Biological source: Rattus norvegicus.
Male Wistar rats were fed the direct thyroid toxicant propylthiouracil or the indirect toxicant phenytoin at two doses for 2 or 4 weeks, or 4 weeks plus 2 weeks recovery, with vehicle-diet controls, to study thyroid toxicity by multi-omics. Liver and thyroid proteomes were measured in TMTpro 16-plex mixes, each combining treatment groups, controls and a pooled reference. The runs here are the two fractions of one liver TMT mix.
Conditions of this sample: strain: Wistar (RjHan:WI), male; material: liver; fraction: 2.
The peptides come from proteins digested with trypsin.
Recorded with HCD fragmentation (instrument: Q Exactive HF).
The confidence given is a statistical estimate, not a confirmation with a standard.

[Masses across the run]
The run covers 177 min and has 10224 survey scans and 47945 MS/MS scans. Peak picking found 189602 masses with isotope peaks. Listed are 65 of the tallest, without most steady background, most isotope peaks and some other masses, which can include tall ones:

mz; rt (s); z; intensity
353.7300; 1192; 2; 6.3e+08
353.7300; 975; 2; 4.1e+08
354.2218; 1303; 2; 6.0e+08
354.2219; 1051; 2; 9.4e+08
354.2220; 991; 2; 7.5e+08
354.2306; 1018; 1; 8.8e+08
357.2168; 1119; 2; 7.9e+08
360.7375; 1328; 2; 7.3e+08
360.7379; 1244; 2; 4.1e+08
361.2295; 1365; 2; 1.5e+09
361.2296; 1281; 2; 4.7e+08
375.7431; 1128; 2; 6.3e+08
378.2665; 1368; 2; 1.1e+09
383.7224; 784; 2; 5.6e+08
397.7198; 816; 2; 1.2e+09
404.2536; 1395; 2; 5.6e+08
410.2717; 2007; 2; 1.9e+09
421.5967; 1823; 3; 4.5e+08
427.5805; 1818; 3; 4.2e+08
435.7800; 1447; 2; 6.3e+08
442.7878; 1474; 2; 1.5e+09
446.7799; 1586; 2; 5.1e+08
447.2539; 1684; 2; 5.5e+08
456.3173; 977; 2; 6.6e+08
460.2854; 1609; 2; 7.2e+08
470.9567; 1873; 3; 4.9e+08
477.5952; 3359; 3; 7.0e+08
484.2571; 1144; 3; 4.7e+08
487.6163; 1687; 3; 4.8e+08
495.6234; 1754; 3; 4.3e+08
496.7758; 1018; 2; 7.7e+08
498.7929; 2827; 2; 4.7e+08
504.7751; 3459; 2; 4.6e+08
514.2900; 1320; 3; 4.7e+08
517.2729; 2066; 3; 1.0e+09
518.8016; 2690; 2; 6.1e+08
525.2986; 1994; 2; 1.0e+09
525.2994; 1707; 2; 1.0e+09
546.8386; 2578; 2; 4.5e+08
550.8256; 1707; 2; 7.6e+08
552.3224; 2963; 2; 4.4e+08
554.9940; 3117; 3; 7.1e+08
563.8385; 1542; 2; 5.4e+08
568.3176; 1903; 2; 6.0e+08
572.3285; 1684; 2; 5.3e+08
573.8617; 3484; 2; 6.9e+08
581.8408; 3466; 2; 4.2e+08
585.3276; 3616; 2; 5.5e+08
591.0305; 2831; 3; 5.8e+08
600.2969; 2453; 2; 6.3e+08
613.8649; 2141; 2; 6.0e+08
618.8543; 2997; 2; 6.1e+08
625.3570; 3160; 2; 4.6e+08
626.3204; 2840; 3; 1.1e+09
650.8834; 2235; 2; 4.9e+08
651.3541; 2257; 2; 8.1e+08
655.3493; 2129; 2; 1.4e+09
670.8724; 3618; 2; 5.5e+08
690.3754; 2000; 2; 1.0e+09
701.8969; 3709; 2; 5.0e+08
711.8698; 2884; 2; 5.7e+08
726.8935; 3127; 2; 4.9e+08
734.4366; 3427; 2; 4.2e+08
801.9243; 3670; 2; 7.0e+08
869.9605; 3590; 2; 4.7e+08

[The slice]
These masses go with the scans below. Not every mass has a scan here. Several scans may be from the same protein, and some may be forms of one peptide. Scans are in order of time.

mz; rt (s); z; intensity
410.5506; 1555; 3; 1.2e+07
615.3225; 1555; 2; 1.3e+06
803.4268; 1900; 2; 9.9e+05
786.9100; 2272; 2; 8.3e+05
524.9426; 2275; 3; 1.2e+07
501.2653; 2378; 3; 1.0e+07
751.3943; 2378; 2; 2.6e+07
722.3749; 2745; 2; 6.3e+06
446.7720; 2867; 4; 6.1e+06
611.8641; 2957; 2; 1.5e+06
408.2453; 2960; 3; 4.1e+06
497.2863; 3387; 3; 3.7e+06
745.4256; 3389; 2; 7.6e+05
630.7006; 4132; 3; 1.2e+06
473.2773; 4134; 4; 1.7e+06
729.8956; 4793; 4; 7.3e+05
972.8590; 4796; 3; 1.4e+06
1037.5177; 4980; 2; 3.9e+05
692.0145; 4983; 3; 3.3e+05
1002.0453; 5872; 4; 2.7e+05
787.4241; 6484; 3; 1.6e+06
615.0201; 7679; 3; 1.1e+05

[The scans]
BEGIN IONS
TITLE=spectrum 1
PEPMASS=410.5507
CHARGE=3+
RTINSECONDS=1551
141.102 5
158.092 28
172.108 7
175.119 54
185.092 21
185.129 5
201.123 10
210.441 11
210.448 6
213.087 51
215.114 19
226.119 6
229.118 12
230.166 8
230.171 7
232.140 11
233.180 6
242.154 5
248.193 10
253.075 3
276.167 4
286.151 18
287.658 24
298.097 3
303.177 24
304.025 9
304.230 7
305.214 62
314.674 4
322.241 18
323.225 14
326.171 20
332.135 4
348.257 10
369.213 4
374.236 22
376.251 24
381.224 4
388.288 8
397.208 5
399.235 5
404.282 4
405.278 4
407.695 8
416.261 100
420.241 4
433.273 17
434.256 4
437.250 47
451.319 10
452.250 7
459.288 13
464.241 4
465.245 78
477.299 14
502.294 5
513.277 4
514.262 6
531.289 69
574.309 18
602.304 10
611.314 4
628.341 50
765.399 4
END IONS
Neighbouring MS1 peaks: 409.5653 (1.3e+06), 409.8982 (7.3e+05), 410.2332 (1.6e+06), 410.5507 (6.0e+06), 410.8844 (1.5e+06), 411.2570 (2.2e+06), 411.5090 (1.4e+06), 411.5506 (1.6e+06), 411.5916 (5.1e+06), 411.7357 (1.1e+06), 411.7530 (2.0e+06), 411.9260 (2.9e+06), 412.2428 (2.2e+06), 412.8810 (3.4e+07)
Labelled peaks: 175.12 -> y1 +R, 232.14 -> y2 +G, 303.18 -> y3 +A, 416.26 -> y4 +L, 531.29 -> y5 +D, 628.34 -> y6 +P, 314.67 -> y6²⁺, 765.40 -> y7 +H, 465.25 -> b1 +(tmtpro)-C(cam), 602.30 -> b2 +H, 407.70 -> b4²⁺ +PD, 464.24 -> b5²⁺ +L, 158.09 -> y1-NH3, 215.11 -> y2-NH3, 286.15 -> y3-NH3, 399.24 -> y4-NH3, 513.28 -> y5-H2O, 514.26 -> y5-NH3, 611.31 -> y6-NH3, 437.25 -> a1, 574.31 -> a2, 185.09 -> PD-CO internal, 185.13 -> LA internal, 201.12 -> DL-CO internal, 213.09 -> PD internal, 229.12 -> DL internal, 326.17 -> PDL internal, 397.21 -> PDLA internal, 305.21 -> whole tag
Assignment: (tmtpro)-C(cam)HPDLAGR
Reliability: 99%
Source protein: 2-oxo-4-hydroxy-4-carboxy-5-ureidoimidazoline decarboxylase (Urad, M0RCU5)

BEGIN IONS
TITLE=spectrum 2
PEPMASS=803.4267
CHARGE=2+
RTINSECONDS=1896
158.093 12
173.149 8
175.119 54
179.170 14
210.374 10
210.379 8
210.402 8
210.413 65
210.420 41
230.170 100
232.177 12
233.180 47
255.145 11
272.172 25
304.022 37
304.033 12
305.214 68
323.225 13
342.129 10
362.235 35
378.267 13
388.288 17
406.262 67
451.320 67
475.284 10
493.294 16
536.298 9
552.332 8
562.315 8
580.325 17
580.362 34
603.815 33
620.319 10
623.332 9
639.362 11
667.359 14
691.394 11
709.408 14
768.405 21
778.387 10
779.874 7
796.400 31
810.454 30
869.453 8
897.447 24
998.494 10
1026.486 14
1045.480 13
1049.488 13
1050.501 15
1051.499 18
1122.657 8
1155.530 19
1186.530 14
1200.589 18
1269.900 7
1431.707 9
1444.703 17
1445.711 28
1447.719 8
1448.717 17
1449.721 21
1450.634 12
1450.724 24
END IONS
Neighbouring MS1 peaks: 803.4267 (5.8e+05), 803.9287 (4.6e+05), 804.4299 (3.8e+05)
Labelled peaks: 451.32 -> y1 +K(tmtpro), 580.36 -> y2 +E, 709.41 -> y3 +E, 810.45 -> y4 +T, 1200.59 -> y8, 406.26 -> b1 +(tmtpro)-T, 493.29 -> b2 +S, 580.33 -> b3 +S, 667.36 -> b4 +S, 796.40 -> b5 +E, 897.45 -> b6 +T, 1026.49 -> b7 +E, 1155.53 -> b8 +E, 691.39 -> y3-H2O, 475.28 -> b2-H2O, 562.32 -> b3-H2O, 778.39 -> b5-H2O, 378.27 -> a1, 552.33 -> a3, 639.36 -> a4, 768.41 -> a5, 869.45 -> a6, 998.49 -> a7, 305.21 -> whole tag
Assignment: (tmtpro)-TSSSETEEK(tmtpro)
Reliability: 99%
Source protein: CD2-associated protein (Cd2ap, F1LRS8)

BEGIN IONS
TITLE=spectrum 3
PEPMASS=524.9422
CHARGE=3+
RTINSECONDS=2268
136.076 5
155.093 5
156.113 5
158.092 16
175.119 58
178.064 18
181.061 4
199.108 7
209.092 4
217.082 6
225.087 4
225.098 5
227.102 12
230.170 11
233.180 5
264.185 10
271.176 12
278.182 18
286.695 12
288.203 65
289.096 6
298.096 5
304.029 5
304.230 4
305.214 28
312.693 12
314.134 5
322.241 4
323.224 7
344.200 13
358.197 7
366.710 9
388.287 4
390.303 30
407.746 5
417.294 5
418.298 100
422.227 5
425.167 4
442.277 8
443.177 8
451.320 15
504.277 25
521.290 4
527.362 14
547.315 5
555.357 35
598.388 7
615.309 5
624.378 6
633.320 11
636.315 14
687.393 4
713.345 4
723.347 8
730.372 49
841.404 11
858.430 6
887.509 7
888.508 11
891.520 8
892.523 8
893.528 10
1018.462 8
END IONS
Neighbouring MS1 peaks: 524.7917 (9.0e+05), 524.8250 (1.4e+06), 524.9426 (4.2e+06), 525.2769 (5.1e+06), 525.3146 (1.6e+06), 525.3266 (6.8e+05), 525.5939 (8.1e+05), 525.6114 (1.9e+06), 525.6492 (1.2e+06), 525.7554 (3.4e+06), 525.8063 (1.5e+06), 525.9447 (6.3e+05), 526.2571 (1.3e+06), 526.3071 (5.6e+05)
Labelled peaks: 175.12 -> y1 +R, 288.20 -> y2 +L, 504.28 -> y4 +SE, 633.32 -> y5 +E, 730.37 -> y6 +P, 858.43 -> y7 +Q, 1018.46 -> y8 +C(cam), 418.30 -> b1 +(tmtpro)-L, 555.36 -> b2 +H, 278.18 -> b2²⁺, 358.20 -> b3²⁺ +C(cam), 422.23 -> b4²⁺ +Q, 158.09 -> y1-NH3, 271.18 -> y2-NH3, 615.31 -> y5-H2O, 713.35 -> y6-NH3, 841.40 -> y7-NH3, 390.30 -> a1, 527.36 -> a2, 687.39 -> a3, 199.11 -> PE-CO internal, 209.09 -> PE-H2O internal, 217.08 -> ES internal, 227.10 -> PE internal, 289.10 -> C(cam)Q internal, 298.10 -> HC(cam) internal, 314.13 -> PES internal, 443.18 -> PESE internal, 305.21 -> whole tag
Assignment: (tmtpro)-LHC(cam)QPESELR
Reliability: 99%
Source protein: 2-oxo-4-hydroxy-4-carboxy-5-ureidoimidazoline decarboxylase (Urad, M0RCU5)

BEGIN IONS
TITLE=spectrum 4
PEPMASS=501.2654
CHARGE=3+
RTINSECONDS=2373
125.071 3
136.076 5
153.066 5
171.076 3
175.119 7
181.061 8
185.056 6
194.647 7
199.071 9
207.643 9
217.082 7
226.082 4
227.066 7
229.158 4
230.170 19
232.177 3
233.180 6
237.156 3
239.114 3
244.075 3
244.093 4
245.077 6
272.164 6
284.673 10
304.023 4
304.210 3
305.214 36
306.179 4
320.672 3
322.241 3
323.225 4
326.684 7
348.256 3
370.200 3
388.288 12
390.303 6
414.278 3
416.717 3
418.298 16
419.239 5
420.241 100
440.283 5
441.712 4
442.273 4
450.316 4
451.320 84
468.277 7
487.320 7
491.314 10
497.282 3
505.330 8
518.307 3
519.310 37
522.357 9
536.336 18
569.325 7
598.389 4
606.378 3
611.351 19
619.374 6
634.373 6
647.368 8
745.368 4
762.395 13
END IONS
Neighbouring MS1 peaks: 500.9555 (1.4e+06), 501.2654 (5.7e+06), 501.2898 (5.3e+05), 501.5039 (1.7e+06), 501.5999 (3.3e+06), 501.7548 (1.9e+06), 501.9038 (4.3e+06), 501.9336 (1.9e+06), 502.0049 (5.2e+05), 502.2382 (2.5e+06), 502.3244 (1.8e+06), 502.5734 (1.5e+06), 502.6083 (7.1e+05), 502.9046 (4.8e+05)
Labelled peaks: 451.32 -> y1 +K(tmtpro), 611.35 -> y2 +C(cam), 306.18 -> y2²⁺, 420.24 -> b1 +(tmtpro)-D, 519.31 -> b2 +V, 647.37 -> b3 +Q, 762.40 -> b4 +D, 745.37 -> b4-NH3, 491.31 -> a2, 619.37 -> a3, 217.08 -> DE-CO internal, 227.07 -> DE-H2O internal, 244.09 -> QD internal, 245.08 -> DE internal, 305.21 -> whole tag
Assignment: (tmtpro)-DVQDEC(cam)K(tmtpro)
Reliability: 99%
Source protein: Oxaloacetate tautomerase FAHD1, mitochondrial (Fahd1, Q6AYQ8)

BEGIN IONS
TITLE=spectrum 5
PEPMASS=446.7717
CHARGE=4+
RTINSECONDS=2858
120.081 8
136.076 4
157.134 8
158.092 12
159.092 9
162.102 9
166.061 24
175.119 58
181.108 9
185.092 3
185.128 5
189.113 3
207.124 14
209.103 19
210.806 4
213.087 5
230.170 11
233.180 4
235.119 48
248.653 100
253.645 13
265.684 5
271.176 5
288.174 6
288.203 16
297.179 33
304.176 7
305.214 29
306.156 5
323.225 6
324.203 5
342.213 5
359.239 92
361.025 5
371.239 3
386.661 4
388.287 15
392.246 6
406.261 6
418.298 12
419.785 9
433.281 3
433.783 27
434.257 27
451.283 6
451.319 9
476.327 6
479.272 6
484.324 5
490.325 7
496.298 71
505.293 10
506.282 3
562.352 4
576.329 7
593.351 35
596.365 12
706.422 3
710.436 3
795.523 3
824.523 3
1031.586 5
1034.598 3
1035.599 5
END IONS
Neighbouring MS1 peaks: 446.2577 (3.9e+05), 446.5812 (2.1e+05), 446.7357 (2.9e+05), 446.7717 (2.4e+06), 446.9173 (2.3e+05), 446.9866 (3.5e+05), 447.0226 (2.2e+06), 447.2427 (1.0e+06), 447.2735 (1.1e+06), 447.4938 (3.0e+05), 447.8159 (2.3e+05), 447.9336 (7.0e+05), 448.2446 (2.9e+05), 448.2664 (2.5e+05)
Labelled peaks: 175.12 -> y1 +R, 288.20 -> y2 +L, 359.24 -> y3 +A, 496.30 -> y4 +H, 248.65 -> y4²⁺, 593.35 -> y5 +P, 297.18 -> y5²⁺, 434.26 -> b1 +(tmtpro)-E, 433.78 -> b2²⁺ +K(tmtpro), 490.33 -> b3²⁺ +I, 596.37 -> b5²⁺ +PD, 158.09 -> y1-NH3, 271.18 -> y2-NH3, 342.21 -> y3-NH3, 479.27 -> y4-NH3, 576.33 -> y5-NH3, 406.26 -> a1, 157.13 -> AL-CO internal, 181.11 -> HA-CO internal, 185.09 -> PD-CO internal, 185.13 -> AL internal, 207.12 -> PH-CO internal, 209.10 -> HA internal, 213.09 -> PD internal, 235.12 -> PH internal, 306.16 -> PHA internal, 305.21 -> whole tag
Assignment: (tmtpro)-EK(tmtpro)IPDPHALR
Reliability: 99%
Source protein: Oxaloacetate tautomerase FAHD1, mitochondrial (Fahd1, Q6AYQ8)

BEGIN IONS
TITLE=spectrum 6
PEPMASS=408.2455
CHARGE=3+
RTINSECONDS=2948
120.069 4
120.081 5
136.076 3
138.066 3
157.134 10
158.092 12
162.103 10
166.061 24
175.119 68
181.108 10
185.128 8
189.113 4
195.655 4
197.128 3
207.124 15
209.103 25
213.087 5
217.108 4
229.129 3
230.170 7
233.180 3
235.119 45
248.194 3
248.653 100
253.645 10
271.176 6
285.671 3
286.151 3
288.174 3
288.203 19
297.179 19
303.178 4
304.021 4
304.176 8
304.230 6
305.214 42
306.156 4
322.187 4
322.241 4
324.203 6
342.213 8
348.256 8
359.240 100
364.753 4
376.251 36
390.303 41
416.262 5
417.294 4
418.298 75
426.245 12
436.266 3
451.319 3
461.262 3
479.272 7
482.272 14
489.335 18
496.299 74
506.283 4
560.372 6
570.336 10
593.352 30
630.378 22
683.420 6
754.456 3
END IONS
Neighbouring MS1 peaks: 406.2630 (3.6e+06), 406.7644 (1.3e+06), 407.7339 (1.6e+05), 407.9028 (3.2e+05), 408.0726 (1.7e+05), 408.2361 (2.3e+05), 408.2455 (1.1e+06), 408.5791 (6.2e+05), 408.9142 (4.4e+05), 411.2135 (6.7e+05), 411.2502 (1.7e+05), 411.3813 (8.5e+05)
Against scan 5, the neutral mass is about 561.34 Da lighter. Recurring here: that scan's y1, y2, y3, y4, y4²⁺, y5 and y5²⁺.
Labelled peaks: 175.12 -> y1 +R, 288.20 -> y2 +L, 359.24 -> y3 +A, 496.30 -> y4 +H, 248.65 -> y4²⁺, 593.35 -> y5 +P, 297.18 -> y5²⁺, 418.30 -> b1 +(tmtpro)-I, 630.38 -> b3 +PD, 158.09 -> y1-NH3, 271.18 -> y2-NH3, 342.21 -> y3-NH3, 479.27 -> y4-NH3, 390.30 -> a1, 157.13 -> AL-CO internal, 181.11 -> HA-CO internal, 185.13 -> AL internal, 207.12 -> PH-CO internal, 209.10 -> HA internal, 213.09 -> PD internal, 235.12 -> PH internal, 306.16 -> PHA internal, 322.19 -> HAL internal, 305.21 -> whole tag
Assignment: (tmtpro)-IPDPHALR
Reliability: 99%
Source protein: Oxaloacetate tautomerase FAHD1, mitochondrial (Fahd1, Q6AYQ8)

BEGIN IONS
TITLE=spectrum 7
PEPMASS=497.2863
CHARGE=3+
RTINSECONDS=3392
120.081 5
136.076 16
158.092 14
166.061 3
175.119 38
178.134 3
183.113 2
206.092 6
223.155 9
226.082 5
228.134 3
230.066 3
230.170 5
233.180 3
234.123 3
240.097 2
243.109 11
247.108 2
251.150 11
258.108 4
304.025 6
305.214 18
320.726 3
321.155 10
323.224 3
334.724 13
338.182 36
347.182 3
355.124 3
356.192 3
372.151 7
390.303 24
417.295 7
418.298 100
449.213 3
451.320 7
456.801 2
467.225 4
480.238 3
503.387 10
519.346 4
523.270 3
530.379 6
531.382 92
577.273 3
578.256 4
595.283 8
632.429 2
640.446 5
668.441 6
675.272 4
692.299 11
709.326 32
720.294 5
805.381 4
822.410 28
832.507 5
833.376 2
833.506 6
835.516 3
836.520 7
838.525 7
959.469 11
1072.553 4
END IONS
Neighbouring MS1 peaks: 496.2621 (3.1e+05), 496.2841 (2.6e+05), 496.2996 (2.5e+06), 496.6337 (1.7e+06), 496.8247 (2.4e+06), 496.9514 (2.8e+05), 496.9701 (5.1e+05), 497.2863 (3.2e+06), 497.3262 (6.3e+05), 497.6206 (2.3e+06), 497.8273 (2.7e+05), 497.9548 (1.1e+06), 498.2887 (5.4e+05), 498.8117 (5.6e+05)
Labelled peaks: 175.12 -> y1 +R, 338.18 -> y2 +Y, 467.23 -> y3 +E, 595.28 -> y4 +Q, 709.33 -> y5 +N, 822.41 -> y6 +L, 959.47 -> y7 +H, 480.24 -> y7²⁺, 1072.55 -> y8 +L, 418.30 -> b1 +(tmtpro)-L, 531.38 -> b2 +L, 668.44 -> b3 +H, 334.72 -> b3²⁺, 158.09 -> y1-NH3, 321.16 -> y2-NH3, 449.21 -> y3-H2O, 577.27 -> y4-H2O, 578.26 -> y4-NH3, 692.30 -> y5-NH3, 805.38 -> y6-NH3, 390.30 -> a1, 503.39 -> a2, 640.45 -> a3, 223.16 -> LH-CO internal, 228.13 -> LN internal, 240.10 -> QE-H2O internal, 243.11 -> NQ internal, 251.15 -> LH internal, 258.11 -> QE internal, 356.19 -> LNQ internal, 372.15 -> NQE internal, 136.08 -> imm. Y, 305.21 -> whole tag
Assignment: (tmtpro)-LLHLNQEYR
Reliability: 99%
Source protein: 2-oxo-4-hydroxy-4-carboxy-5-ureidoimidazoline decarboxylase (Urad, M0RCU5)

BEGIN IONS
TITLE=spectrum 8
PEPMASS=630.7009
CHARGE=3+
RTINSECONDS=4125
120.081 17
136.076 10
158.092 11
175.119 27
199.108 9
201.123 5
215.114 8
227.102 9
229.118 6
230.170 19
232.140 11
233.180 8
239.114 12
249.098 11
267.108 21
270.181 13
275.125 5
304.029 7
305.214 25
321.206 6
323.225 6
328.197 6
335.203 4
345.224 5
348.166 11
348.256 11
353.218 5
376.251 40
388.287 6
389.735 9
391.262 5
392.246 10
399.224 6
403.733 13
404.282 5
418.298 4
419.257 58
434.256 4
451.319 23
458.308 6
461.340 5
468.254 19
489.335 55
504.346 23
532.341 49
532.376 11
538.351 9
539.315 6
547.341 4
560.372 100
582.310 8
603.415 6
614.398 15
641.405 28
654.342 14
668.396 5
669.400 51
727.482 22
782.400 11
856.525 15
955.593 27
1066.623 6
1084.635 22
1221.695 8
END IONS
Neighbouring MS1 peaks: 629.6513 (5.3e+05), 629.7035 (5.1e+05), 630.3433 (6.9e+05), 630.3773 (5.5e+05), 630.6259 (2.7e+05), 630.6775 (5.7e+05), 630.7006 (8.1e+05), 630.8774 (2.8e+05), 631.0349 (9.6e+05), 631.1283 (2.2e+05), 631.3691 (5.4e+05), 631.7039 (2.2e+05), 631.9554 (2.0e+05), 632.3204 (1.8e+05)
Labelled peaks: 175.12 -> y1 +R, 232.14 -> y2 +G, 345.22 -> y3 +L, 458.31 -> y4 +L, 614.40 -> y6 +GV, 727.48 -> y7 +L, 856.53 -> y8 +E, 955.59 -> y9 +V, 1084.64 -> y10 +E, 1221.70 -> y11 +H, 419.26 -> b1 +(tmtpro)-N, 532.34 -> b2 +L, 669.40 -> b3 +H, 335.20 -> b3²⁺, 403.73 -> b4²⁺ +H, 468.25 -> b5²⁺ +E, 582.31 -> b7²⁺ +VE, 158.09 -> y1-NH3, 215.11 -> y2-NH3, 328.20 -> y3-NH3, 1066.62 -> y10-H2O, 391.26 -> a1, 504.35 -> a2, 641.41 -> a3, 201.12 -> EV-CO internal, 229.12 -> EV internal, 239.11 -> HE-CO internal, 249.10 -> HE-H2O internal, 267.11 -> HE internal, 270.18 -> LGV internal, 275.13 -> HH internal, 399.22 -> VELG internal, 305.21 -> whole tag
Assignment: (tmtpro)-NLHHEVELGVLLGR
Reliability: 99%
Source protein: Oxaloacetate tautomerase FAHD1, mitochondrial (Fahd1, Q6AYQ8)

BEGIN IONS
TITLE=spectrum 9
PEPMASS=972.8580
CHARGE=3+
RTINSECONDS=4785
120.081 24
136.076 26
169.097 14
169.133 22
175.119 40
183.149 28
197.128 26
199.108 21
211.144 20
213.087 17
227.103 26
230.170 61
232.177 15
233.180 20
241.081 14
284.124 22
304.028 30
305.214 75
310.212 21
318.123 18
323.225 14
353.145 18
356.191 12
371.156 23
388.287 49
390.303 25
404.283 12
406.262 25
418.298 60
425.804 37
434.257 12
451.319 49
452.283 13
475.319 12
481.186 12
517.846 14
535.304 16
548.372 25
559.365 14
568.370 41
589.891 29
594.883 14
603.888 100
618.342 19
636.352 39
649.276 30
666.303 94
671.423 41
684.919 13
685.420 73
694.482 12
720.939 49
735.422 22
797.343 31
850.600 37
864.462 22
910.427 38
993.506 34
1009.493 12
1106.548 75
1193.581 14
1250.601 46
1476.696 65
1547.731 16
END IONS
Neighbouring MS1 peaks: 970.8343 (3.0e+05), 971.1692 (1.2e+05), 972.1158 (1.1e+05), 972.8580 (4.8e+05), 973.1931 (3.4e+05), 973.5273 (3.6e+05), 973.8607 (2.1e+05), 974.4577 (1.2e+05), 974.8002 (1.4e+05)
Labelled peaks: 175.12 -> y1 +R, 666.30 -> y5, 797.34 -> y6 +M, 910.43 -> y7 +L, 1009.49 -> y8 +V, 1106.55 -> y9 +P, 1193.58 -> y10 +S, 1250.60 -> y11 +G, 1476.70 -> y13 +PE, 1547.73 -> y14 +A, 418.30 -> b1 +(tmtpro)-L, 850.60 -> b2 +K(tmtpro), 425.80 -> b2²⁺, 517.85 -> b4²⁺ +PS, 568.37 -> b5²⁺ +T, 603.89 -> b6²⁺ +A, 685.42 -> b7²⁺ +Y, 720.94 -> b8²⁺ +A, 318.12 -> y2-NH3, 481.19 -> y3-NH3, 649.28 -> y5-NH3, 559.37 -> b5-H2O²⁺, 594.88 -> b6-H2O²⁺, 390.30 -> a1, 169.10 -> AP internal, 169.13 -> PV-CO internal, 197.13 -> PV internal, 199.11 -> PE-CO internal, 227.10 -> PE internal, 284.12 -> PEG internal, 310.21 -> PVL internal, 371.16 -> PEGS internal, 136.08 -> imm. Y, 305.21 -> whole tag
Assignment: (tmtpro)-LK(tmtpro)PSTAYAPEGSPVLMPAYC(cam)R
Reliability: 99%
Source protein: Oxaloacetate tautomerase FAHD1, mitochondrial (Fahd1, Q6AYQ8)

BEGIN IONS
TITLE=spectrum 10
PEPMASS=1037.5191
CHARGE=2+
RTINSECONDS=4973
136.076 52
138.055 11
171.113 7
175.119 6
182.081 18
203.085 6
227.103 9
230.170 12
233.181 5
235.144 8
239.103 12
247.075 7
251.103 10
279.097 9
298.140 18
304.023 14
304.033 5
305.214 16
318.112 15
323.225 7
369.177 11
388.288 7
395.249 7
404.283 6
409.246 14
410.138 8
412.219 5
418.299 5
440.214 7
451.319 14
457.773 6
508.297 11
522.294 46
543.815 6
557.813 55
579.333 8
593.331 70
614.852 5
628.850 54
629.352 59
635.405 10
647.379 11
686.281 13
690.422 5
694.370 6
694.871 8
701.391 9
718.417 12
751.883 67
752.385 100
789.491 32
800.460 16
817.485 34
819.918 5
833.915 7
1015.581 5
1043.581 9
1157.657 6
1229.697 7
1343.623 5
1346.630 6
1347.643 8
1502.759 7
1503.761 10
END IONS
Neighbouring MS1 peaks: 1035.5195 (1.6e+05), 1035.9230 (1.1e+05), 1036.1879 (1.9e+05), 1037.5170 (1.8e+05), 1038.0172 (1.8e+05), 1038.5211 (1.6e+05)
Labelled peaks: 182.08 -> y1 +Y, 239.10 -> y2 +G, 647.38 -> b3 +(tmtpro)-RGE, 718.42 -> b4 +A, 817.49 -> b5 +V, 1043.58 -> b7 +PE, 557.81 -> b8²⁺ +A, 593.33 -> b9²⁺ +A, 628.85 -> b10²⁺ +A, 694.37 -> b11²⁺ +M, 1502.76 -> b12 +D, 751.88 -> b12²⁺, 701.39 -> b4-NH3, 800.46 -> b5-NH3, 690.42 -> a4, 789.49 -> a5, 1015.58 -> a7, 171.11 -> AV internal, 203.09 -> AM internal, 227.10 -> PE internal, 247.08 -> MD internal, 251.10 -> DY-CO internal, 279.10 -> DY internal, 298.14 -> PEA internal, 318.11 -> AMD internal, 369.18 -> PEAA internal, 410.14 -> MDY internal, 440.21 -> PEAAA internal, 136.08 -> imm. Y, 305.21 -> whole tag, 629.35 -> b10²⁺ iso1, 694.87 -> b11²⁺ iso1, 752.39 -> b12²⁺ iso1, 1503.76 -> b12 iso1
Assignment: (tmtpro)-RGEAVPEAAAMDYVAGY
Reliability: 99%
Source protein: Oxaloacetate tautomerase FAHD1, mitochondrial (Fahd1, Q6AYQ8)

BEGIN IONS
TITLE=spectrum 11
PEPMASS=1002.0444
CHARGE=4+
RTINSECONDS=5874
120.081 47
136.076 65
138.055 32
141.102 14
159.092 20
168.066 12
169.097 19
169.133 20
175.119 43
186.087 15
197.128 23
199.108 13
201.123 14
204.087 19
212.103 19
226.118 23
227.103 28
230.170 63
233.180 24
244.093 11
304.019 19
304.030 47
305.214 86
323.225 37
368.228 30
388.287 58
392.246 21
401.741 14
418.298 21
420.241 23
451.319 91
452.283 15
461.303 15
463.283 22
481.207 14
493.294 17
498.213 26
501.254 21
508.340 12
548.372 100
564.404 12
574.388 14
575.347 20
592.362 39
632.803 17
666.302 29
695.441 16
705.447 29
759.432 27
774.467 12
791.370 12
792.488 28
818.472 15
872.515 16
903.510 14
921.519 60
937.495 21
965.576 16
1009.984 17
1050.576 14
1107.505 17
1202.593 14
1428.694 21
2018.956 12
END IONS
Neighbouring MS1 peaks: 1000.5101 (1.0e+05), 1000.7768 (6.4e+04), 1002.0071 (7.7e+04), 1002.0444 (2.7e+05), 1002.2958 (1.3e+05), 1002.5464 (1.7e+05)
Labelled peaks: 175.12 -> y1 +R, 498.21 -> y3 +YC(cam), 666.30 -> y5 +PA, 392.25 -> b1 +(tmtpro)-S, 493.29 -> b2 +T, 592.36 -> b3 +V, 705.45 -> b4 +L, 921.52 -> b6 +SE, 1202.59 -> y11-CH4SO, 1428.69 -> y13-CH4SO, 2018.96 -> y19-CH4SO, 774.47 -> b5-H2O, 903.51 -> b6-H2O, 120.08 -> imm. F, 136.08 -> imm. Y, 305.21 -> whole tag
Assignment: (tmtpro)-STVLSEPVLFLK(tmtpro)PSTAYAPEGSPVLM(ox)PAYC(cam)R
Reliability: 90%
Source protein: Oxaloacetate tautomerase FAHD1, mitochondrial (Fahd1, Q6AYQ8)

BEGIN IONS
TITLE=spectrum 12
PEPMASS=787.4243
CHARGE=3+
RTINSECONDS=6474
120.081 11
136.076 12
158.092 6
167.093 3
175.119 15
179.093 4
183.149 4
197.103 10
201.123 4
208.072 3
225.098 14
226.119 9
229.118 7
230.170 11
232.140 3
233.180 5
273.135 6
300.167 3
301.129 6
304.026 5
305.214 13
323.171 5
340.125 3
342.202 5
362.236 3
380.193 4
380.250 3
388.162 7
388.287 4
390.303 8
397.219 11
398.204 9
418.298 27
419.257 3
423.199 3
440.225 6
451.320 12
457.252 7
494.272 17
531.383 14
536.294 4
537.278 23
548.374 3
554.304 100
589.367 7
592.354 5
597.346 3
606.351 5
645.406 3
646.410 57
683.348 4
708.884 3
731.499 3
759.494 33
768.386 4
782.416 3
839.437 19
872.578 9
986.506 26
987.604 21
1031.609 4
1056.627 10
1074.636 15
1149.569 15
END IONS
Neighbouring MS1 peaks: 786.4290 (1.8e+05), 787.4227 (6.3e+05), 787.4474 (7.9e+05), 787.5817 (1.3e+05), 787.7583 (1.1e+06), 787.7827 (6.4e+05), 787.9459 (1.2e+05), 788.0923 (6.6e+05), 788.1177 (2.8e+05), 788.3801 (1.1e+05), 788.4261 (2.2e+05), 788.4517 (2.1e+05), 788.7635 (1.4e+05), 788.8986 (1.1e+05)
Labelled peaks: 175.12 -> y1 +R, 232.14 -> y2 +G, 457.25 -> y4 +PQ, 554.30 -> y5 +P, 683.35 -> y6 +E, 782.42 -> y7 +V, 839.44 -> y8 +G, 986.51 -> y9 +F, 1149.57 -> y10 +Y, 418.30 -> b1 +(tmtpro)-L, 531.38 -> b2 +I, 646.41 -> b3 +D, 759.49 -> b4 +L, 872.58 -> b5 +L, 987.60 -> b6 +D, 1074.64 -> b7 +S, 606.35 -> b8²⁺ +H, 158.09 -> y1-NH3, 440.23 -> y4-NH3, 537.28 -> y5-NH3, 1056.63 -> b7-H2O, 597.35 -> b8-H2O²⁺, 390.30 -> a1, 731.50 -> a4, 197.10 -> SH-CO internal, 201.12 -> ID-CO internal, 225.10 -> SH internal, 226.12 -> PQ internal, 229.12 -> ID internal, 273.14 -> HY-CO internal, 301.13 -> HY internal, 323.17 -> PPQ internal, 340.13 -> DSH internal, 342.20 -> IDL internal, 380.19 -> PPQG internal, 388.16 -> SHY internal, 120.08 -> imm. F, 136.08 -> imm. Y, 305.21 -> whole tag
Assignment: (tmtpro)-LIDLLDSHYFGVEPPQGR
Reliability: 99%
Source protein: 2-oxo-4-hydroxy-4-carboxy-5-ureidoimidazoline decarboxylase (Urad, M0RCU5)

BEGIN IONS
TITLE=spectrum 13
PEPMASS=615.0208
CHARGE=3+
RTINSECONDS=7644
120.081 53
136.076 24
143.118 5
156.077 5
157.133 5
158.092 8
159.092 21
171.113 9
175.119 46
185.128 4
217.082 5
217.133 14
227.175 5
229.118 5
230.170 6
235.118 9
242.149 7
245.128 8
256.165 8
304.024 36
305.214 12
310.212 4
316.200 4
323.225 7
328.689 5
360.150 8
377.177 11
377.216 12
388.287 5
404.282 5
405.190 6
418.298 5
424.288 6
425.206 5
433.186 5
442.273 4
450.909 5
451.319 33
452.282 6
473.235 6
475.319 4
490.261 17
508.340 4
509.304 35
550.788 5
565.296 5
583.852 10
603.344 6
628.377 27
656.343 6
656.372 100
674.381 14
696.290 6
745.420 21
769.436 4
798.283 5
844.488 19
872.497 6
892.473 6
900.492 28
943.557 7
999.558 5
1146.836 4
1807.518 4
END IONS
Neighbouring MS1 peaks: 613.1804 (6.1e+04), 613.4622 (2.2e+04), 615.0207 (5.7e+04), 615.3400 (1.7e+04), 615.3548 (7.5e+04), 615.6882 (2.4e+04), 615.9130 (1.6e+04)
Labelled peaks: 175.12 -> y1 +R, 377.18 -> y3 +SD, 490.26 -> y4 +L, 603.34 -> y5 +L, 674.38 -> y6 +A, 745.42 -> y7 +A, 844.49 -> y8 +V, 943.56 -> y9 +V, 452.28 -> b1 +(tmtpro)-F, 509.30 -> b2 +G, 656.37 -> b3 +F, 900.49 -> b5 +PF, 999.56 -> b6 +V, 158.09 -> y1-NH3, 360.15 -> y3-NH3, 473.24 -> y4-NH3, 328.69 -> y6-H2O²⁺, 424.29 -> a1, 628.38 -> a3, 872.50 -> a5, 143.12 -> VA-CO internal, 157.13 -> AL-CO internal, 171.11 -> VA internal, 185.13 -> AL internal, 217.13 -> FP-CO internal, 227.18 -> LL internal, 242.15 -> VAA internal, 245.13 -> FP internal, 256.17 -> AAL internal, 120.08 -> imm. F, 305.21 -> whole tag
Assignment: (tmtpro)-FGFPFVVAALLSDR
Reliability: 99%
Source protein: 2-oxo-4-hydroxy-4-carboxy-5-ureidoimidazoline decarboxylase (Urad, M0RCU5)

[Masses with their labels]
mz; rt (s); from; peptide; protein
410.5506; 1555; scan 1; (tmtpro)-C(cam)HPDLAGR; Urad
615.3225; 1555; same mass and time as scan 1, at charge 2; (tmtpro)-C(cam)HPDLAGR; Urad
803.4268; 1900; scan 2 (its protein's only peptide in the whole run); (tmtpro)-TSSSETEEK(tmtpro); Cd2ap (rests on one peptide)
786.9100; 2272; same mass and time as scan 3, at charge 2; (tmtpro)-LHC(cam)QPESELR; Urad
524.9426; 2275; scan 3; (tmtpro)-LHC(cam)QPESELR; Urad
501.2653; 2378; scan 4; (tmtpro)-DVQDEC(cam)K(tmtpro); Fahd1
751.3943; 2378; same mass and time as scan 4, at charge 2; (tmtpro)-DVQDEC(cam)K(tmtpro); Fahd1
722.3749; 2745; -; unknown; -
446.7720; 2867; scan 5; (tmtpro)-EK(tmtpro)IPDPHALR; Fahd1
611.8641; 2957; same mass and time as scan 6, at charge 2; (tmtpro)-IPDPHALR; Fahd1
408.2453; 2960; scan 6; (tmtpro)-IPDPHALR; Fahd1
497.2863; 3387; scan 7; (tmtpro)-LLHLNQEYR; Urad
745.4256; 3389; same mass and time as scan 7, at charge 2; (tmtpro)-LLHLNQEYR; Urad
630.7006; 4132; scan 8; (tmtpro)-NLHHEVELGVLLGR; Fahd1
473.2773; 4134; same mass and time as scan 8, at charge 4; (tmtpro)-NLHHEVELGVLLGR; Fahd1
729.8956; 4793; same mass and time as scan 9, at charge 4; (tmtpro)-LK(tmtpro)PSTAYAPEGSPVLMPAYC(cam)R; Fahd1
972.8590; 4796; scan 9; (tmtpro)-LK(tmtpro)PSTAYAPEGSPVLMPAYC(cam)R; Fahd1
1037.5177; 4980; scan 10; (tmtpro)-RGEAVPEAAAMDYVAGY; Fahd1
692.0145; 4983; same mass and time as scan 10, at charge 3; (tmtpro)-RGEAVPEAAAMDYVAGY; Fahd1
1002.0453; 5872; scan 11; (tmtpro)-STVLSEPVLFLK(tmtpro)PSTAYAPEGSPVLM(ox)PAYC(cam)R; Fahd1
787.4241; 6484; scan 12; (tmtpro)-LIDLLDSHYFGVEPPQGR; Urad
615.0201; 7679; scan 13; (tmtpro)-FGFPFVVAALLSDR; Urad

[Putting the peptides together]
- Scans 1, 3, 7, 12 and 13: 5 peptides of 2-oxo-4-hydroxy-4-carboxy-5-ureidoimidazoline decarboxylase (Urad, M0RCU5). These scans cover residues 66-73, 104-112, 115-128, 139-148 and 162-179 of its 214 residues.
- Scans 4, 5, 6, 8, 9, 10 and 11: 7 peptides of Oxaloacetate tautomerase FAHD1, mitochondrial (Fahd1, Q6AYQ8). These scans cover residues 33-94, 104-110 and 135-144 of its 221 residues.